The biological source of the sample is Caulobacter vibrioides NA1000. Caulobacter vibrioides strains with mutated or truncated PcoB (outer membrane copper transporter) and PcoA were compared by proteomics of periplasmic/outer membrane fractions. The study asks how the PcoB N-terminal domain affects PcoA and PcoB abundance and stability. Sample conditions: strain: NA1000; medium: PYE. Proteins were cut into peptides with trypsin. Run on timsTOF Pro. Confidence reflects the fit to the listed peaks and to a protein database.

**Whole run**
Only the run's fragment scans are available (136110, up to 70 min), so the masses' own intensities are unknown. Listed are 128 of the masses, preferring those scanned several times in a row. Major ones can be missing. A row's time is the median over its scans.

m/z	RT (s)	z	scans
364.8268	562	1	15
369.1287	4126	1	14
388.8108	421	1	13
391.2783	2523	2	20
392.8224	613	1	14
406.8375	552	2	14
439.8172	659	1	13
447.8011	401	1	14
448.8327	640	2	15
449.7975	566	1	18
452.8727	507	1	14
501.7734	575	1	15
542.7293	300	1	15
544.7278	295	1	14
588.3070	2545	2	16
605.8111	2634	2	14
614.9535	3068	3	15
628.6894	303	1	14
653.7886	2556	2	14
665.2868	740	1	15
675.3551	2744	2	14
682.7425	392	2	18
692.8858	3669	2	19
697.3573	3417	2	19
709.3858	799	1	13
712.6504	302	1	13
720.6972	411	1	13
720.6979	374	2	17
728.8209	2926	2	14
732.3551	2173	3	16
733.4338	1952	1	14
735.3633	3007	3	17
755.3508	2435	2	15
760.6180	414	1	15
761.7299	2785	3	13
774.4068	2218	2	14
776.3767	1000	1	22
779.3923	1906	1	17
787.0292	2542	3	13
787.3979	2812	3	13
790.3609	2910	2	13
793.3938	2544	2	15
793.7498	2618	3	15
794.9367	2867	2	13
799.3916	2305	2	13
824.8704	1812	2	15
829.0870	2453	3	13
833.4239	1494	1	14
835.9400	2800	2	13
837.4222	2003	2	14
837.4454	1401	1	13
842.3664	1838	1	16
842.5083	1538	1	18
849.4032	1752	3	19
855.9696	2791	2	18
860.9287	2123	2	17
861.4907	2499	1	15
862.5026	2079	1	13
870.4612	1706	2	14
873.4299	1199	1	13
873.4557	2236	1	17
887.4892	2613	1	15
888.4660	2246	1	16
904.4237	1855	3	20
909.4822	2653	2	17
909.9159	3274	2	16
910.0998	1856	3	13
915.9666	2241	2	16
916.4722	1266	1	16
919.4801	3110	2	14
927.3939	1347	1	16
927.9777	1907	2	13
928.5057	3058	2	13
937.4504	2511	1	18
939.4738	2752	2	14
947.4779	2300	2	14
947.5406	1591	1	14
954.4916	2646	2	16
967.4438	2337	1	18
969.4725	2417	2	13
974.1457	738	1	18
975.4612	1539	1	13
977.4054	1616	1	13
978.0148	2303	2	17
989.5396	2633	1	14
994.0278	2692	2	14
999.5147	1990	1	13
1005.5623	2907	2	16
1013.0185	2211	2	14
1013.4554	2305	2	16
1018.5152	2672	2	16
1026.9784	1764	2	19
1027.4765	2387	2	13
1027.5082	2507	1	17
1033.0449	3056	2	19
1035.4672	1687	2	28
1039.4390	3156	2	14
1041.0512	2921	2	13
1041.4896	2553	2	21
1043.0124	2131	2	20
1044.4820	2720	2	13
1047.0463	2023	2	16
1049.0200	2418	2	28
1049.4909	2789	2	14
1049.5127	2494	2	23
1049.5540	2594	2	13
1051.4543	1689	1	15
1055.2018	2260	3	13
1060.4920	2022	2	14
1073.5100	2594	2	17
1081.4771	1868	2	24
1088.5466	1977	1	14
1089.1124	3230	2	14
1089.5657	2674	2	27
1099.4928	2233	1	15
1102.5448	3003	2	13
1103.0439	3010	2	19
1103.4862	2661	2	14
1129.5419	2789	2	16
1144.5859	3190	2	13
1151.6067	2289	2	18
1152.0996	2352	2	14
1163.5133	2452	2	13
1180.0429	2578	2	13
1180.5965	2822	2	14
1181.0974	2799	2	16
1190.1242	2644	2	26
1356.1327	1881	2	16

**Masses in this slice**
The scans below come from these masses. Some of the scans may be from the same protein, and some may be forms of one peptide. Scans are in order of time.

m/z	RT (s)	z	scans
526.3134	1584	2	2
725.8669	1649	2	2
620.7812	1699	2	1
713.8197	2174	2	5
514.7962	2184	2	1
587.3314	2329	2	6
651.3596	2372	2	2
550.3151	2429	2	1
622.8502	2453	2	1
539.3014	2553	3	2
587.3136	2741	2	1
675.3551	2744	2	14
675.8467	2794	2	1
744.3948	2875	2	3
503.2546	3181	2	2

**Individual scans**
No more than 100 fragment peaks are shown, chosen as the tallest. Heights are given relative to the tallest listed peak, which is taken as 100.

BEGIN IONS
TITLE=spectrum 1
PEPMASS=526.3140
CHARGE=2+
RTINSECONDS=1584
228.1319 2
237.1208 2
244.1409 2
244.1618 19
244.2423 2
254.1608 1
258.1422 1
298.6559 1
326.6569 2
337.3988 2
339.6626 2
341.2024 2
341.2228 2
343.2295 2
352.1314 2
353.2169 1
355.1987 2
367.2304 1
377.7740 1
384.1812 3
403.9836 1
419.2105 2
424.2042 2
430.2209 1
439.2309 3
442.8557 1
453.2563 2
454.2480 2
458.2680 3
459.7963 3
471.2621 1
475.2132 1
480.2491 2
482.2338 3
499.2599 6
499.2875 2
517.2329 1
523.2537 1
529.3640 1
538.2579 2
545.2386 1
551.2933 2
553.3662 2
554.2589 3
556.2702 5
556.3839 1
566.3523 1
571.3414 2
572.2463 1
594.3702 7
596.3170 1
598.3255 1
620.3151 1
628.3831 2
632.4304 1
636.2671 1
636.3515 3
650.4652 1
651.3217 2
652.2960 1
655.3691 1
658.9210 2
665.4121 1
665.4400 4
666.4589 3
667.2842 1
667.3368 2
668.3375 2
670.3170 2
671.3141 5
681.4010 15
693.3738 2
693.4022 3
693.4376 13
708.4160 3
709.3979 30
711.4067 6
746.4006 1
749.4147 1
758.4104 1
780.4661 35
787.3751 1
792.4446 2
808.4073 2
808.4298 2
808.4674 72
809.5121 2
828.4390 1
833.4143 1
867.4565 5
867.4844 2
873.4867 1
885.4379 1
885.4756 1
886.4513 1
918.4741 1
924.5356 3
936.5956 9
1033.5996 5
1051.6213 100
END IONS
Best candidate: DNRLPIVPK
Estimated probability: 0.98
Protein: TonB dependent receptor (CCNA_03615, A0A0H3CDK2)
Peak labels: 1051.6213 precursor, 808.4674 b7, 780.4661 a7, 709.3979 b6, 244.1618 y2, 681.4010 a6, 936.5956 y8, 499.2599 b4, 482.2338 b4-NH3, 666.4589 y6, 343.2295 y3, 355.1987 b6(2+), 553.3662 y5, 453.2563 b8(2+), 298.6559 b5(2+), 471.2621 a4, 596.3170 b5

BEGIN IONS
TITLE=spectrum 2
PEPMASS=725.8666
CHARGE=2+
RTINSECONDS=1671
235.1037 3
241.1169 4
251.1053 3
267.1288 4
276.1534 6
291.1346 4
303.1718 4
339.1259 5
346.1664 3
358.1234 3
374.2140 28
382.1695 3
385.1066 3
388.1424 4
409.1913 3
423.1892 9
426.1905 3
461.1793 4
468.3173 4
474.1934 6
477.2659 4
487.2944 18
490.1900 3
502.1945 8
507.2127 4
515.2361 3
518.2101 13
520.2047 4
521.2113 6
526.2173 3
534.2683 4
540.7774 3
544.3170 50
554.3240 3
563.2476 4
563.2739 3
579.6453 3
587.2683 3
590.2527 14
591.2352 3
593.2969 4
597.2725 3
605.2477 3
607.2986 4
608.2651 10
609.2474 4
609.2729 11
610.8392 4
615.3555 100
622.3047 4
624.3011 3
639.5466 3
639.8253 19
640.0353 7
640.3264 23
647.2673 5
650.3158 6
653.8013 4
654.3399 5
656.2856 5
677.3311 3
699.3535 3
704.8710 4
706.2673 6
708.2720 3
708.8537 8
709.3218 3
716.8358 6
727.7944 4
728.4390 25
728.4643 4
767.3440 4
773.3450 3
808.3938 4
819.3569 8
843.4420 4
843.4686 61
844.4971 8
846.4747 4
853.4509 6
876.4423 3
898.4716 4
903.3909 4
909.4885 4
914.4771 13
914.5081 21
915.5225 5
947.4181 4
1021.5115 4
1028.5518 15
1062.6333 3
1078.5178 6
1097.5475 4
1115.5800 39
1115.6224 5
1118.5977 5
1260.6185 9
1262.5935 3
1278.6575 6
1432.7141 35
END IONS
Best candidate: TAYSNADIAGLAQR
Estimated probability: 0.99
Protein: Uncharacterized protein (CCNA_03005, A0A0H3CC33)
Peak labels: 615.3555 y6, 843.4686 y8, 544.3170 y5, 1115.5800 y11, 374.2140 y3, 728.4390 y7, 640.3264 y12(2+)+i, 914.5081 y9, 639.8253 y12(2+), 487.2944 y4, 1028.5518 y10, 590.2527 b6-H2O, 608.2651 b6, 1260.6185 y12-H2O, 423.1892 b4, 819.3569 b8-NH3, 706.2673 b7-NH3, 1278.6575 y12, 520.2047 b5-NH3, 947.4181 b10-NH3, 303.1718 y2, 591.2352 b6-NH3

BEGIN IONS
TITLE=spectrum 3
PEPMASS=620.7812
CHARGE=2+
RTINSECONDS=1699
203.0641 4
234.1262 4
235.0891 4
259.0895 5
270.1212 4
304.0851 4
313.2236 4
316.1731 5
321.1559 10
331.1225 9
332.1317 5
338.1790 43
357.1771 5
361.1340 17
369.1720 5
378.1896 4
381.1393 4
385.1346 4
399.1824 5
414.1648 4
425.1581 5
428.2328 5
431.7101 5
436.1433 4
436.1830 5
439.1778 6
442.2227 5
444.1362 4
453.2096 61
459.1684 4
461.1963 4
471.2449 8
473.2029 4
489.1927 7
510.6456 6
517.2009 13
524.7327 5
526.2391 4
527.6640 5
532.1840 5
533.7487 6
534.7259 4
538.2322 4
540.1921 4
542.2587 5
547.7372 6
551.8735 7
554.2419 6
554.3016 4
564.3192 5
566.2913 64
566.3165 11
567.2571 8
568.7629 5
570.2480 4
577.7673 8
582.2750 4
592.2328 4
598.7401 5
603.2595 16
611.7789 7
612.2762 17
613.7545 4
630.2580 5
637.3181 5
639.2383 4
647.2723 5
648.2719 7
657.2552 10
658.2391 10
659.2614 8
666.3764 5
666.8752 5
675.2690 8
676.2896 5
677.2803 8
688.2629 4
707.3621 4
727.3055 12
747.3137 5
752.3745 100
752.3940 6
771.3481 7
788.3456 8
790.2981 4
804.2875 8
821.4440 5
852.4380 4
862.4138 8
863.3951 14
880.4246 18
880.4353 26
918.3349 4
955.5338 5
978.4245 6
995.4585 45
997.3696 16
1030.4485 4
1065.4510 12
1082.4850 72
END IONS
Best candidate: SASDQWIDYR
Estimated probability: 0.99
Protein: TonB dependent receptor (CCNA_03615, A0A0H3CDK2)
Peak labels: 752.3745 y5, 1082.4850 y8, 566.2913 y4, 453.2096 y3, 995.4585 y7, 338.1790 y2, 880.4353 y6, 361.1340 b4, 612.2762 precursor-NH3(2+), 863.3951 y6-NH3, 517.2009 int. SDQW, 1065.4510 y8-NH3, 657.2552 b6-H2O, 658.2391 b6-NH3, 321.1559 y2-NH3, 331.1225 int. SDQ, 862.4138 y6-H2O, 788.3456 b7, 675.2690 b6, 611.7789 precursor-H2O(2+), 489.1927 b5, 978.4245 y7-NH3, 436.1830 y3-NH3, 647.2723 a6, 568.7629 y9-NH3(2+), 431.7101 y6-H2O(2+), 461.1963 a5, 203.0641 int. SD

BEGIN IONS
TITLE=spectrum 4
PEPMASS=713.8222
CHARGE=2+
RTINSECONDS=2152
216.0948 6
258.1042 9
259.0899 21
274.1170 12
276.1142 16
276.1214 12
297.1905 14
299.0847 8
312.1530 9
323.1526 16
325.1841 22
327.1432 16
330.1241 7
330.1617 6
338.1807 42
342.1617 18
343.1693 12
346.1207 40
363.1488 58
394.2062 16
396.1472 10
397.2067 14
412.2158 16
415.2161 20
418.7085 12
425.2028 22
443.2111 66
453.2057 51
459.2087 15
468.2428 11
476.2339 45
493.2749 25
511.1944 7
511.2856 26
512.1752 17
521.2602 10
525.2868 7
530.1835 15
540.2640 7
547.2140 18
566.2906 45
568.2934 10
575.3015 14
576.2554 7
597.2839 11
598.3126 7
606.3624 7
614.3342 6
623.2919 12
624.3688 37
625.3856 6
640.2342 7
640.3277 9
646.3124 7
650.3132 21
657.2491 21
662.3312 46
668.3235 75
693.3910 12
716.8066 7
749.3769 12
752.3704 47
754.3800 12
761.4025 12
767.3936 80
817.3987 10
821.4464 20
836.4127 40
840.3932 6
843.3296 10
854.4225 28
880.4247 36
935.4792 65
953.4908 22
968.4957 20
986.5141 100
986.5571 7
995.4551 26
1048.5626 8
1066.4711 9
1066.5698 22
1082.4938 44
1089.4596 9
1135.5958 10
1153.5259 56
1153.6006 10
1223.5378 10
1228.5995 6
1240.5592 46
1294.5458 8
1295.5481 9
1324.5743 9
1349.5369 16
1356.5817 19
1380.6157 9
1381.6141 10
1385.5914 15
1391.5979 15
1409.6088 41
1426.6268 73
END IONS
Compared with scan 3, this peptide measures about 186.08 Da heavier. Shared peaks include scan 3's y2, y3, y4, y5, y6, y7 and y8. Shifted by that mass: scan 3's b4 to 547.2140 (b5 here).
Best candidate: WSASDQWIDYR
Estimated probability: 0.99
Protein: TonB dependent receptor (CCNA_03615, A0A0H3CDK2)
Peak labels: 1426.6268 precursor, 1153.5259 y9, 453.2057 y3, 752.3704 y5, 1240.5592 y10, 566.2906 y4, 1082.4938 y8, 338.1807 y2, 880.4247 y6, 995.4551 y7, 547.2140 b5, 327.1432 b3-H2O, 274.1170 b2, 843.3296 b7-H2O, 1223.5378 y10-NH3, 1089.4596 b9

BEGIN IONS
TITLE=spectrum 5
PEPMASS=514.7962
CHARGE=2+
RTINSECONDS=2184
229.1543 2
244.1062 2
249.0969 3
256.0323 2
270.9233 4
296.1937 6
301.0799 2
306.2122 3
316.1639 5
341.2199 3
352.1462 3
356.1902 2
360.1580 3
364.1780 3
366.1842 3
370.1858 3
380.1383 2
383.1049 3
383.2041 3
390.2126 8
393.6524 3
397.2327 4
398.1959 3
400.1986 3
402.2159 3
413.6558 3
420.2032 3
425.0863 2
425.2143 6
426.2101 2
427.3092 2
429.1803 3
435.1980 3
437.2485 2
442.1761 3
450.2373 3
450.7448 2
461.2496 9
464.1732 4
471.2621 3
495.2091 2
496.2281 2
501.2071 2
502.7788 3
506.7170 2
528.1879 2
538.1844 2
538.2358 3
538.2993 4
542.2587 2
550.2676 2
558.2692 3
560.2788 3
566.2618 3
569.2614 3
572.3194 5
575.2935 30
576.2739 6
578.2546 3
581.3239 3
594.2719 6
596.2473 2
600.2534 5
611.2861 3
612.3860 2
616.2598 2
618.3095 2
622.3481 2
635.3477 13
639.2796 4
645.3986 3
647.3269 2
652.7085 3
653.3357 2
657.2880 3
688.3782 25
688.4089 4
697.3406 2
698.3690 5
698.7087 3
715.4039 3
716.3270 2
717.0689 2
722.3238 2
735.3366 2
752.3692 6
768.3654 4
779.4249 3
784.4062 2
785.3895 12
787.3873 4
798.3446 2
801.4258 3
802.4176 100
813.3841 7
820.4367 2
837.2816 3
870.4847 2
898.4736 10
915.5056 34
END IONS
Best candidate: ILNLNAGWK
Estimated probability: 0.99
Protein: TonB dependent receptor (CCNA_03615, A0A0H3CDK2)
Peak labels: 802.4176 y7, 915.5056 y8, 575.2935 y5, 688.3782 y6, 785.3895 y7-NH3, 898.4736 y8-NH3, 461.2496 y4, 390.2126 y3, 316.1639 y2-NH3, 558.2692 y5-NH3, 341.2199 b3, 244.1062 int. GW, 622.3481 b6-NH3, 356.1902 int. LNAG

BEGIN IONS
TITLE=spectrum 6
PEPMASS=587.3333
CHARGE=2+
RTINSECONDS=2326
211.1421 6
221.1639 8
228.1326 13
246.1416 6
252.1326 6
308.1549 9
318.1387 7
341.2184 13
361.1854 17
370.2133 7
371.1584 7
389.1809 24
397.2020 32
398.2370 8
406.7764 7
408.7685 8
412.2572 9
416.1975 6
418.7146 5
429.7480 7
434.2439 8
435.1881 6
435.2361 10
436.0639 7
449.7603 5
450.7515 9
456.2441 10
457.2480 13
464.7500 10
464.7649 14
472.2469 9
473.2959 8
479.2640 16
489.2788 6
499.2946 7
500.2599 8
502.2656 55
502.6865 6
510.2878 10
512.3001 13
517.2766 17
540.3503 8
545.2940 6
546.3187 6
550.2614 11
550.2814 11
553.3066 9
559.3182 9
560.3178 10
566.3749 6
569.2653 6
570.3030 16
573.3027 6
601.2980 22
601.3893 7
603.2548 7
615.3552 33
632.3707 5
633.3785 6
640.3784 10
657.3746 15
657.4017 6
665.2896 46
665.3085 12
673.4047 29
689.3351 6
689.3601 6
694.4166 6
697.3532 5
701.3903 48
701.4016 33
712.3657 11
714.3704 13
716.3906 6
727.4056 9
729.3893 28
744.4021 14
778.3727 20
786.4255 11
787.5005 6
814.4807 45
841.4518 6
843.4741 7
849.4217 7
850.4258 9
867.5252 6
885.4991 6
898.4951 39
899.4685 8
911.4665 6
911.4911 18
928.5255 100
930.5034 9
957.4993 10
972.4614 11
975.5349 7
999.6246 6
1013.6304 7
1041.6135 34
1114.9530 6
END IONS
Best candidate: KAPGYAILNLN
Estimated probability: 0.98
Protein: TonB dependent receptor (CCNA_03615, A0A0H3CDK2)
Peak labels: 928.5255 b9, 502.2656 int. PGYAI, 814.4807 b8, 1041.6135 b10, 701.4016 b7, 673.4047 a7, 389.1809 int. APGY, 911.4911 b9-NH3, 517.2766 b5, 570.3030 b6-H2O, 464.7649 b9(2+), 512.3001 b10-H2O(2+), 228.1326 y2-H2O, 341.2184 int. ILN, 957.4993 y9-NH3, 456.2441 y4-NH3, 640.3784 y6-NH3, 412.2572 int. AILN, 500.2599 b5-NH3, 246.1416 y2, 657.4017 y6, 489.2788 a5

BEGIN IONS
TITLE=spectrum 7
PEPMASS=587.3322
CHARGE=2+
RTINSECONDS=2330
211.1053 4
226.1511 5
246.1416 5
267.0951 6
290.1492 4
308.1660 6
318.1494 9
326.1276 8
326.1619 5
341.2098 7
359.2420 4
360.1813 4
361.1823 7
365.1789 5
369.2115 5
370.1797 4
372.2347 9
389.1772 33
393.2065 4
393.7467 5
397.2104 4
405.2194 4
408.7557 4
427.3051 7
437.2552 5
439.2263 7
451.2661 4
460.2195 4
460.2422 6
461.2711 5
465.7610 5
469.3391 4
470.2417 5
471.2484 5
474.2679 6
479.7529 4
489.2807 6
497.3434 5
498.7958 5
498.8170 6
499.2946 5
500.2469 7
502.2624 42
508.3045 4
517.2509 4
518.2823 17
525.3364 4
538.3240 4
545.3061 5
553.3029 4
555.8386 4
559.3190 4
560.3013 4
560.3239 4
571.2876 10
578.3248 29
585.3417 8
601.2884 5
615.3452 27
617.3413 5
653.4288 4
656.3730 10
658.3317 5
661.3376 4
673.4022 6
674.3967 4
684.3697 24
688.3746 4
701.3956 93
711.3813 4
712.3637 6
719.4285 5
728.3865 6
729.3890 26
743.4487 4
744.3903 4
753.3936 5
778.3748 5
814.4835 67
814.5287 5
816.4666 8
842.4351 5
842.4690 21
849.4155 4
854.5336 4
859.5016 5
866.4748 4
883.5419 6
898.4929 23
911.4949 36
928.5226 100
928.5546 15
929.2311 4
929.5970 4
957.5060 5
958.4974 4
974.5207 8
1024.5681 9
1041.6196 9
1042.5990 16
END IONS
Same precursor as scan 6 and at about the same time. Recurring here: that scan's b7, b8, b9, b10 and y2.
Best candidate: KAPGYAILNLN
Estimated probability: 0.95
Protein: TonB dependent receptor (CCNA_03615, A0A0H3CDK2)
Peak labels: 928.5226 b9, 701.3956 b7, 814.4835 b8, 502.2624 int. PGYAI, 911.4949 b9-NH3, 578.3248 precursor-H2O(2+), 615.3452 int. PGYAIL, 684.3697 b7-NH3, 571.2876 b6-NH3, 1041.6196 b10, 1024.5681 b10-NH3, 974.5207 y9, 500.2469 b5-NH3, 673.4022 a7, 246.1416 y2, 957.5060 y9-NH3, 461.2711 int. YAIL, 360.1813 y3

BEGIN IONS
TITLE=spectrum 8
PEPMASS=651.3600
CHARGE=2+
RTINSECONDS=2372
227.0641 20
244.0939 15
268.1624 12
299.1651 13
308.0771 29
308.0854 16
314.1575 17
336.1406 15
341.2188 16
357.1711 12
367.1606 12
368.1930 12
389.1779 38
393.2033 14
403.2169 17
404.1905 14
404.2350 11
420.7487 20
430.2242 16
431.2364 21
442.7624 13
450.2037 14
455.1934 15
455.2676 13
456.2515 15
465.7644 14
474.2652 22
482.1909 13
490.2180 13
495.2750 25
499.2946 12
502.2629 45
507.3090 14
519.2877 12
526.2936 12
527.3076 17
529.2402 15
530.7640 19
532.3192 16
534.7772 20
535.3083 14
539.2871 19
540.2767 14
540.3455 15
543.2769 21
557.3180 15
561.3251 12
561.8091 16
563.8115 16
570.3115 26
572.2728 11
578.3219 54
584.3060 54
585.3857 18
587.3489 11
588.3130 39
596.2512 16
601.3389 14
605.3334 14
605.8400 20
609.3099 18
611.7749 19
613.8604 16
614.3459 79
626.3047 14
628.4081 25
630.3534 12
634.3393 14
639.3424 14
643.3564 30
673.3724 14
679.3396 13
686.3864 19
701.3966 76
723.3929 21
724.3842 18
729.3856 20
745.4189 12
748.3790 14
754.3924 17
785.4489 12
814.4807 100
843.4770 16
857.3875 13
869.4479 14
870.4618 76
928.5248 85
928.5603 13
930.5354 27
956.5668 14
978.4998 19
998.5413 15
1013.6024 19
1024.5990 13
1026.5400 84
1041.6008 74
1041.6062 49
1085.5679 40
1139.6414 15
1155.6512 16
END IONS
Relative to scan 6, this peptide measures about 128.05 Da heavier. Recurring here: scan 6's b7, b8, b9 and b10. Shifted by that mass: scan 6's y6 to 785.4489 (y8 here).
Best candidate: KAPGYAILNLNAG
Estimated probability: 0.99
Protein: TonB dependent receptor (CCNA_03615, A0A0H3CDK2)
Peak labels: 814.4807 b8, 928.5248 b9, 701.3966 b7, 584.3060 y6-NH3, 1041.6062 b10, 502.2629 int. PGYAI, 1085.5679 y11-NH3, 588.3130 b6, 605.8400 b12-NH3(2+)+i, 341.2188 int. ILN, 1155.6512 b11, 244.0939 y3-NH3, 456.2515 b9-NH3(2+), 605.3334 b12-NH3(2+), 785.4489 y8

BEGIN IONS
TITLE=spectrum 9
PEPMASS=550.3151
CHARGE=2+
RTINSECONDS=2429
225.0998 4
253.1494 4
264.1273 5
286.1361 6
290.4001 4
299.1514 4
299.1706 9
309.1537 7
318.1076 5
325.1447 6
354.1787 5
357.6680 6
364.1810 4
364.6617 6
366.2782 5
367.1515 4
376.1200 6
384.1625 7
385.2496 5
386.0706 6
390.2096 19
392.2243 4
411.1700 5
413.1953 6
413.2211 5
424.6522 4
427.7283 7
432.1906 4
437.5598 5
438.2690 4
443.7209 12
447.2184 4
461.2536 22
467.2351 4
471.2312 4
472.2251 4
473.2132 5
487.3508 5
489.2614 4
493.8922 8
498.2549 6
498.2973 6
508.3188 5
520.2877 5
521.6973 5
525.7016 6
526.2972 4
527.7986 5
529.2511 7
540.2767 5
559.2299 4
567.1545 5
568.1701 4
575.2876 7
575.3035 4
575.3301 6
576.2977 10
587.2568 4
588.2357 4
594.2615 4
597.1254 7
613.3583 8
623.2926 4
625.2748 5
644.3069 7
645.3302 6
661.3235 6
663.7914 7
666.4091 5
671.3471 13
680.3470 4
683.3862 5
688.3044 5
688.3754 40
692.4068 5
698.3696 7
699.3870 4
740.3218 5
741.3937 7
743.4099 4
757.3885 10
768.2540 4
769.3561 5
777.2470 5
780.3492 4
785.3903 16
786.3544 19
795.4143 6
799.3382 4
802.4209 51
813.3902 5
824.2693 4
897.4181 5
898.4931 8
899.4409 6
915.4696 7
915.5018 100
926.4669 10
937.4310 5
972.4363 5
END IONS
Against scan 5, the neutral mass is about 71.04 Da heavier. The peaks in common include that scan's y3, y4, y5, y6, y7 and y8.
Best candidate: AILNLNAGWK
Estimated probability: 0.99
Protein: TonB dependent receptor (CCNA_03615, A0A0H3CDK2)
Peak labels: 915.5018 y8, 802.4209 y7, 688.3754 y6, 461.2536 y4, 390.2096 y3, 785.3903 y7-NH3, 671.3471 y6-NH3, 299.1706 int. LNA, 898.4931 y8-NH3, 575.2876 y5, 692.4068 b7-H2O, 508.3188 b5-NH3

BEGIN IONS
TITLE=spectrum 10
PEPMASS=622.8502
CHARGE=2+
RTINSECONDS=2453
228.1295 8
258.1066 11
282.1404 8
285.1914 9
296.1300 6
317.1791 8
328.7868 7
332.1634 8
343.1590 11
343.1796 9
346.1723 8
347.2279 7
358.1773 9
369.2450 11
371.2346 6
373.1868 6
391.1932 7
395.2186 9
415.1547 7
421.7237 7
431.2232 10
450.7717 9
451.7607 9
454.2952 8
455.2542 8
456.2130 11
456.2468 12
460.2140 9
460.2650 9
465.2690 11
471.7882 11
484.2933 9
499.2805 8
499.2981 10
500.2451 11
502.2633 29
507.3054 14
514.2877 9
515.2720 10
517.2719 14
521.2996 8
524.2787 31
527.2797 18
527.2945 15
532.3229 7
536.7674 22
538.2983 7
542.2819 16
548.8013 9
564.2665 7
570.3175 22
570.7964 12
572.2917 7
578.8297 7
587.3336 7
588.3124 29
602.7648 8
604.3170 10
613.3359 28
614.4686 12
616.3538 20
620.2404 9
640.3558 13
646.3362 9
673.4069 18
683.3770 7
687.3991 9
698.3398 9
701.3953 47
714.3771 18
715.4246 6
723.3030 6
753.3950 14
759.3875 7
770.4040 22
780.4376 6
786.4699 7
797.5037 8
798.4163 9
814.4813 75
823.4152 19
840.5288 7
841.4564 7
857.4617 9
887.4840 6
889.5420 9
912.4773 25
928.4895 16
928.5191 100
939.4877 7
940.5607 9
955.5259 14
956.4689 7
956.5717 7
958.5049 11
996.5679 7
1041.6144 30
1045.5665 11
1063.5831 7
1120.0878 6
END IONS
Relative to scan 8, the neutral mass is about 57.02 Da lighter. Recurring here: that scan's b6, b7, b8, b9 and b10.
Best candidate: KAPGYAILNLNA
Estimated probability: 0.99
Protein: TonB dependent receptor (CCNA_03615, A0A0H3CDK2)
Peak labels: 928.5191 b9, 814.4813 b8, 701.3953 b7, 1041.6144 b10, 502.2633 int. PGYAI, 588.3124 b6, 527.2797 y5-NH3, 517.2719 b5, 640.3558 y6-NH3, 456.2468 b9-NH3(2+), 500.2451 b5-NH3, 1045.5665 y10, 431.2232 y4, 317.1791 y3, 521.2996 b10(2+), 683.3770 b7-H2O

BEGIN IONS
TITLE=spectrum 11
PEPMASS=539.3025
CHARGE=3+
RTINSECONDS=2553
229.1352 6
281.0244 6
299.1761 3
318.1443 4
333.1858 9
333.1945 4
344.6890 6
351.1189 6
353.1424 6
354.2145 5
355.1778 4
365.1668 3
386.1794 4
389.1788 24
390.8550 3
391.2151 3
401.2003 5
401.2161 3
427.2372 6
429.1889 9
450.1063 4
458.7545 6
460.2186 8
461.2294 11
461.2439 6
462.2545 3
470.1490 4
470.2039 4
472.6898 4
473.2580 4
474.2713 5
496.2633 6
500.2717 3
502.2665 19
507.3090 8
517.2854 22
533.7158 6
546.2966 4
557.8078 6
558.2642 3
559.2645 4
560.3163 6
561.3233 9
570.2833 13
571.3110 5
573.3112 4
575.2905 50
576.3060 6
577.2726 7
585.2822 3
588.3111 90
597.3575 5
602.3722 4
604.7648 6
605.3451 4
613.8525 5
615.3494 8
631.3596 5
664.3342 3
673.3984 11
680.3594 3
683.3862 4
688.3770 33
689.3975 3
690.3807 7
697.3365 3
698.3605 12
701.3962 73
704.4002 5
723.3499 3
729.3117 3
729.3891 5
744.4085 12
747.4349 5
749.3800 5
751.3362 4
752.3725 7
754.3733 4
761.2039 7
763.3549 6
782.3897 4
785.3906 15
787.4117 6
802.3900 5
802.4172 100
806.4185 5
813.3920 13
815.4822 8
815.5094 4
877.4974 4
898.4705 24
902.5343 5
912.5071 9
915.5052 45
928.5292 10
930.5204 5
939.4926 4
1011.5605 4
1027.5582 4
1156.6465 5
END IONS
Against scan 8, the neutral mass is about 314.18 Da heavier. Shared peaks include that scan's b6, b7 and b9.
Best candidate: KAPGYAILNLNAGWK
Estimated probability: 0.99
Protein: TonB dependent receptor (CCNA_03615, A0A0H3CDK2)
Peak labels: 802.4172 y7, 588.3111 b6, 701.3962 b7, 575.2905 y5, 915.5052 y8, 688.3770 y6, 389.1788 int. APGY, 898.4705 y8-NH3, 517.2854 b5, 502.2665 int. PGYAI, 785.3906 y7-NH3, 744.4085 y14(2+), 673.3984 a7, 928.5292 b9, 429.1889 int. NAGW, 615.3494 int. PGYAIL, 344.6890 y6(2+), 560.3163 a6, 461.2439 y4, 354.2145 b4, 613.8525 b12(2+), 1011.5605 y9-NH3, 605.3451 b12-NH3(2+), 333.1945 y2, 318.1443 int. PGY, 683.3862 b7-H2O, 558.2642 y5-NH3

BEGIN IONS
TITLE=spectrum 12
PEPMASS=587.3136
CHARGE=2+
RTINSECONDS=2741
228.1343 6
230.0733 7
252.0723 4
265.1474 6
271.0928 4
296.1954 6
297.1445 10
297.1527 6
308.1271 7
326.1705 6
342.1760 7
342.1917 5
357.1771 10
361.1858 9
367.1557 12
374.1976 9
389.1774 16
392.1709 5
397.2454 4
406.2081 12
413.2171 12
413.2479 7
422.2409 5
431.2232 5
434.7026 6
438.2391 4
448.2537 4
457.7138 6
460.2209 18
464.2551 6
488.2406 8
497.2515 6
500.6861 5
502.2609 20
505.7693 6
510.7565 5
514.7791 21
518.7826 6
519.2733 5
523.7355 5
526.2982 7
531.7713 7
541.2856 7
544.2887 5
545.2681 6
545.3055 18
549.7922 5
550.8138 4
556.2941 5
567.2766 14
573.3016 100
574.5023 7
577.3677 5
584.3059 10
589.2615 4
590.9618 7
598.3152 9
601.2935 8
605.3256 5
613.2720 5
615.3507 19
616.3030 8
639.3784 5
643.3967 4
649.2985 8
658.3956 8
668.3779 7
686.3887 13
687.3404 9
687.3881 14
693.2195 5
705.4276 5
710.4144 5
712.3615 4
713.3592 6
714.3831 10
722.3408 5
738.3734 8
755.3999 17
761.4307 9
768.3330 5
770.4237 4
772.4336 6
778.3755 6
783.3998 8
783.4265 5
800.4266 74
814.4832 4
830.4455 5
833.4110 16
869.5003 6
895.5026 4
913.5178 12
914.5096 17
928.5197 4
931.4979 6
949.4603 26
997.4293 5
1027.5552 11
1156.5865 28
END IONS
Against scan 8, this peptide measures about 128.09 Da lighter. Moved by the same mass: scan 8's b6 to 460.2209 (b5 here), b7 to 573.3016 (b6 here), b8 to 686.3887 (b7 here), b9 to 800.4266 (b8 here), b10 to 913.5178 (b9 here).
Best candidate: APGYAILNLNAG
Estimated probability: 0.99
Protein: TonB dependent receptor (CCNA_03615, A0A0H3CDK2)
Peak labels: 573.3016 b6, 800.4266 b8, 502.2609 int. PGYAI, 615.3507 int. PGYAIL, 460.2209 b5, 545.3055 a6, 389.1774 b4, 686.3887 b7, 913.5178 b9, 1027.5552 b10, 584.3059 y6-NH3, 357.1771 y4-NH3, 374.1976 y4, 361.1858 a4, 783.3998 b8-NH3, 488.2406 y5, 668.3779 b7-H2O, 342.1760 int. NLN, 772.4336 a8, 931.4979 y9-NH3, 895.5026 b9-H2O

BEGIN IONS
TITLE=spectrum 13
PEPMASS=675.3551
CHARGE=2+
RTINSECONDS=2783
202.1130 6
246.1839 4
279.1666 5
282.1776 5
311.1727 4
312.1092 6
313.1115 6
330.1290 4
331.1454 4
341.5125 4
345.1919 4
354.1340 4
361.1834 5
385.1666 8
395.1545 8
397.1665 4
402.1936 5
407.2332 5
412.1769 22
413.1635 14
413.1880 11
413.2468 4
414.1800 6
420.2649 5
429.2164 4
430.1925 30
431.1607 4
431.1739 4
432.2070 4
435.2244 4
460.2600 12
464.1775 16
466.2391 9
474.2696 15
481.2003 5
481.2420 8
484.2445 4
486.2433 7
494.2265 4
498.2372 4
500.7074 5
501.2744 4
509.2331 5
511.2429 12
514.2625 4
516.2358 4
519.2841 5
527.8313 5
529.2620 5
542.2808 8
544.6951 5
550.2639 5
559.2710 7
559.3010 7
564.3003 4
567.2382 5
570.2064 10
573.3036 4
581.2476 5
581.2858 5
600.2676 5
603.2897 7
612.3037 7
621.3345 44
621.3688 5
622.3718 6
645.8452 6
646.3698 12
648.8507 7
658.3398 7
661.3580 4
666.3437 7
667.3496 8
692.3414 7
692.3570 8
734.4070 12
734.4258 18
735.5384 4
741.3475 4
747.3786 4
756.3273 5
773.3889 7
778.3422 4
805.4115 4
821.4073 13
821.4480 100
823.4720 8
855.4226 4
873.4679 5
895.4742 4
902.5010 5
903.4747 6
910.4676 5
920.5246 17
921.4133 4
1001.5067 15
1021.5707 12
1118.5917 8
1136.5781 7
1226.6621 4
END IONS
Best candidate: VNDTVSLFLDAR
Estimated probability: 0.99
Protein: TonB dependent receptor (CCNA_03615, A0A0H3CDK2)
Peak labels: 821.4480 y7, 621.3345 y5, 430.1925 b4, 412.1769 b4-H2O, 734.4258 y6, 920.5246 y8, 474.2696 y4, 413.1635 b4-NH3, 511.2429 b5-H2O, 1021.5707 y9, 1118.5917 y10-H2O, 666.3437 precursor-H2O(2+), 1136.5781 y10, 902.5010 y8-H2O, 361.1834 y3, 529.2620 b5

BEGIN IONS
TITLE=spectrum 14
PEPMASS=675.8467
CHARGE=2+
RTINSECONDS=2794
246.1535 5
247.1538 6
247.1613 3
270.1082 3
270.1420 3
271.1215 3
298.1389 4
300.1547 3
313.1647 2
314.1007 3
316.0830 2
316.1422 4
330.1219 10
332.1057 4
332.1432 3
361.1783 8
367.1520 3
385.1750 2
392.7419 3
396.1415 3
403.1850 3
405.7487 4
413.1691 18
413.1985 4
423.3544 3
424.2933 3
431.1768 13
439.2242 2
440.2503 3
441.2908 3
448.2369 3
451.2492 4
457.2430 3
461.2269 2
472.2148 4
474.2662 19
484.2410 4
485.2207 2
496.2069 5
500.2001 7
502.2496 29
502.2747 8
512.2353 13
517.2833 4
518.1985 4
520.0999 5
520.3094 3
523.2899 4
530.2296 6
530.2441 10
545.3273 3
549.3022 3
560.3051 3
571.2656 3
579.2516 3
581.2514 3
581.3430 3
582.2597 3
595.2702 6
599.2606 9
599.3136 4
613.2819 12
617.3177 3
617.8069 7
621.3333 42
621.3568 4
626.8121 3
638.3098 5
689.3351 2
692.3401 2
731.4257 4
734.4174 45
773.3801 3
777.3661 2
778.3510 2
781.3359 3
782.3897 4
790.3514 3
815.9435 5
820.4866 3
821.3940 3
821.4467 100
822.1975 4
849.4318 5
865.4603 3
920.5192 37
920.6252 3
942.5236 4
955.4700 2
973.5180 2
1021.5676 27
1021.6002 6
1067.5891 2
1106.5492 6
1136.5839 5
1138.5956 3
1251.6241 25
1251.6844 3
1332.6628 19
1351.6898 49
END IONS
Relative to scan 13, the neutral mass is about 0.98 Da heavier. The peaks in common include that scan's y3, y4, y5, y6, y7, y8, y9 and y10. Shifted by that mass: that scan's b4 to 431.1768, b5 to 530.2441.
Best candidate: VN(deam)DTVSLFLDAR
Estimated probability: 0.99
Protein: TonB dependent receptor (CCNA_03615, A0A0H3CDK2)
Peak labels: 821.4467 y7, 734.4174 y6, 621.3333 y5, 920.5192 y8, 502.2496 a5, 1021.5676 y9, 1251.6241 y11, 474.2662 y4, 413.1691 b4-H2O, 512.2353 b5-H2O, 431.1768 b4, 530.2441 b5, 599.2606 b6-H2O, 361.1783 y3, 502.2747 y9-H2O(2+), 617.8069 y11-NH3(2+), 246.1535 y2, 1136.5839 y10, 332.1057 int. N(deam)DT, 457.2430 y4-NH3, 300.1547 int. LDA, 617.3177 y11-H2O(2+)

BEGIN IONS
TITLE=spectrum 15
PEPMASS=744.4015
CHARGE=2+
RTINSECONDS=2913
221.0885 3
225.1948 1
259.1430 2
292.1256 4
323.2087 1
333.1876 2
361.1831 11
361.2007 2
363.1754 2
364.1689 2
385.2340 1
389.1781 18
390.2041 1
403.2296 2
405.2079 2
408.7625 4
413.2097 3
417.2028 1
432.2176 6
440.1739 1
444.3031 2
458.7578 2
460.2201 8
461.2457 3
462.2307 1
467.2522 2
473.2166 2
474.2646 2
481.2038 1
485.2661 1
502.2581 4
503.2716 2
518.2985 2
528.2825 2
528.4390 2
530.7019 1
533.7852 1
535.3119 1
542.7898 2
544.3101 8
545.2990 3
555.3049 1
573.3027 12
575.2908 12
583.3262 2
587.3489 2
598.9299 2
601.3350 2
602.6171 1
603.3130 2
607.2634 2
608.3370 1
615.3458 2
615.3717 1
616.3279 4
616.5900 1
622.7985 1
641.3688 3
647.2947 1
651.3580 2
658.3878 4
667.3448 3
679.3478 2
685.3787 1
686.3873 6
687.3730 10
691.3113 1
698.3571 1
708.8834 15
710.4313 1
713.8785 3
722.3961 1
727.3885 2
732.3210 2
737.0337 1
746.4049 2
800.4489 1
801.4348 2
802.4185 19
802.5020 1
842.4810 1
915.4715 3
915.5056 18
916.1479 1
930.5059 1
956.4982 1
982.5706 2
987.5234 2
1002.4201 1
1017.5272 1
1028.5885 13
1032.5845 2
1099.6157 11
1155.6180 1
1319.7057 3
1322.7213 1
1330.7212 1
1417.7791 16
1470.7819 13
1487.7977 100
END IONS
Against scan 11, this peptide measures about 128.10 Da lighter. Shared peaks include scan 11's y2, y4, y5, y7 and y8. Shifted by that mass: that scan's b5 to 389.1781 (b4 here), b6 to 460.2201 (b5 here), b7 to 573.3027 (b6 here).
Best candidate: APGYAILNLNAGWK
Estimated probability: 0.99
Protein: TonB dependent receptor (CCNA_03615, A0A0H3CDK2)
Peak labels: 1487.7977 precursor, 802.4185 y7, 389.1781 b4, 915.5056 y8, 708.8834 y13(2+), 1028.5885 y9, 573.3027 b6, 575.2908 y5, 1099.6157 y10, 361.1831 a4, 460.2201 b5, 686.3873 b7, 658.3878 a7, 1319.7057 y12, 461.2457 y4, 413.2097 int. NLNA, 615.3458 int. PGYAIL, 333.1876 y2, 1155.6180 b12

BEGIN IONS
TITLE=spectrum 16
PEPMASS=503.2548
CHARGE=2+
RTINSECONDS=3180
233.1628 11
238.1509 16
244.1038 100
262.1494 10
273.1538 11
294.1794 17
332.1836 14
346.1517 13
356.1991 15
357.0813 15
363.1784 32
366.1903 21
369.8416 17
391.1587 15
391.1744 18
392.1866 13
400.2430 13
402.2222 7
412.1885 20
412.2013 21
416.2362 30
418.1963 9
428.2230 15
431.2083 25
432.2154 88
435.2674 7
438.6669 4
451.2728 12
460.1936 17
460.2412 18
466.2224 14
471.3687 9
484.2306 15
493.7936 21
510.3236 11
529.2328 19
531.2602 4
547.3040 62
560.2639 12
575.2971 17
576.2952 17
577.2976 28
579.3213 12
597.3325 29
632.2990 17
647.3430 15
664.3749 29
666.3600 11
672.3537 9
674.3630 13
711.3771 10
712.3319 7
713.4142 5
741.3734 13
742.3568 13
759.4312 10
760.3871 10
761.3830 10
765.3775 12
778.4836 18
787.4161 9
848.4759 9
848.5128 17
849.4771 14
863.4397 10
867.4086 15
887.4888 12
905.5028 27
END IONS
Best candidate: GWFLAPSVE
Estimated probability: 0.95
Protein: TonB dependent receptor (CCNA_03615, A0A0H3CDK2)
Peak labels: 244.1038 b2, 547.3040 a5, 363.1784 a3, 597.3325 y6-H2O, 431.2083 y4, 391.1744 b3, 575.2971 b5, 484.2306 y5-H2O, 741.3734 b7-H2O, 672.3537 b6

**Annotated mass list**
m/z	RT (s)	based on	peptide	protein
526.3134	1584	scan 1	DNRLPIVPK	TonB dependent receptor (A0A0H3CDK2)
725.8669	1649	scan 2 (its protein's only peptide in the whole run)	TAYSNADIAGLAQR	Uncharacterized protein (A0A0H3CC33) (rests on one peptide)
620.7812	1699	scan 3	SASDQWIDYR	TonB dependent receptor (A0A0H3CDK2)
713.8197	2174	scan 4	WSASDQWIDYR	TonB dependent receptor (A0A0H3CDK2)
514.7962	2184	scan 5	ILNLNAGWK	TonB dependent receptor (A0A0H3CDK2)
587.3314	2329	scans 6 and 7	KAPGYAILNLN	TonB dependent receptor (A0A0H3CDK2)
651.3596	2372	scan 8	KAPGYAILNLNAG	TonB dependent receptor (A0A0H3CDK2)
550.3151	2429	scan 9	AILNLNAGWK	TonB dependent receptor (A0A0H3CDK2)
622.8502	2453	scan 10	KAPGYAILNLNA	TonB dependent receptor (A0A0H3CDK2)
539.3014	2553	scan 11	KAPGYAILNLNAGWK	TonB dependent receptor (A0A0H3CDK2)
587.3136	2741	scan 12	APGYAILNLNAG	TonB dependent receptor (A0A0H3CDK2)
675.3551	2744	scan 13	VNDTVSLFLDAR	TonB dependent receptor (A0A0H3CDK2)
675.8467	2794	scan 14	VN(deam)DTVSLFLDAR	TonB dependent receptor (A0A0H3CDK2)
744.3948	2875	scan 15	APGYAILNLNAGWK	TonB dependent receptor (A0A0H3CDK2)
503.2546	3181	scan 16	GWFLAPSVE	TonB dependent receptor (A0A0H3CDK2)

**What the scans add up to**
- Scans 1, 3, 4, 5, 6, 7, 8, 9, 10, 11, 12, 13, 14, 15 and 16: 13 peptides of TonB dependent receptor (CCNA_03615, A0A0H3CDK2). These scans cover residues 575-583, 597-616 and 620-646 of its 686 residues.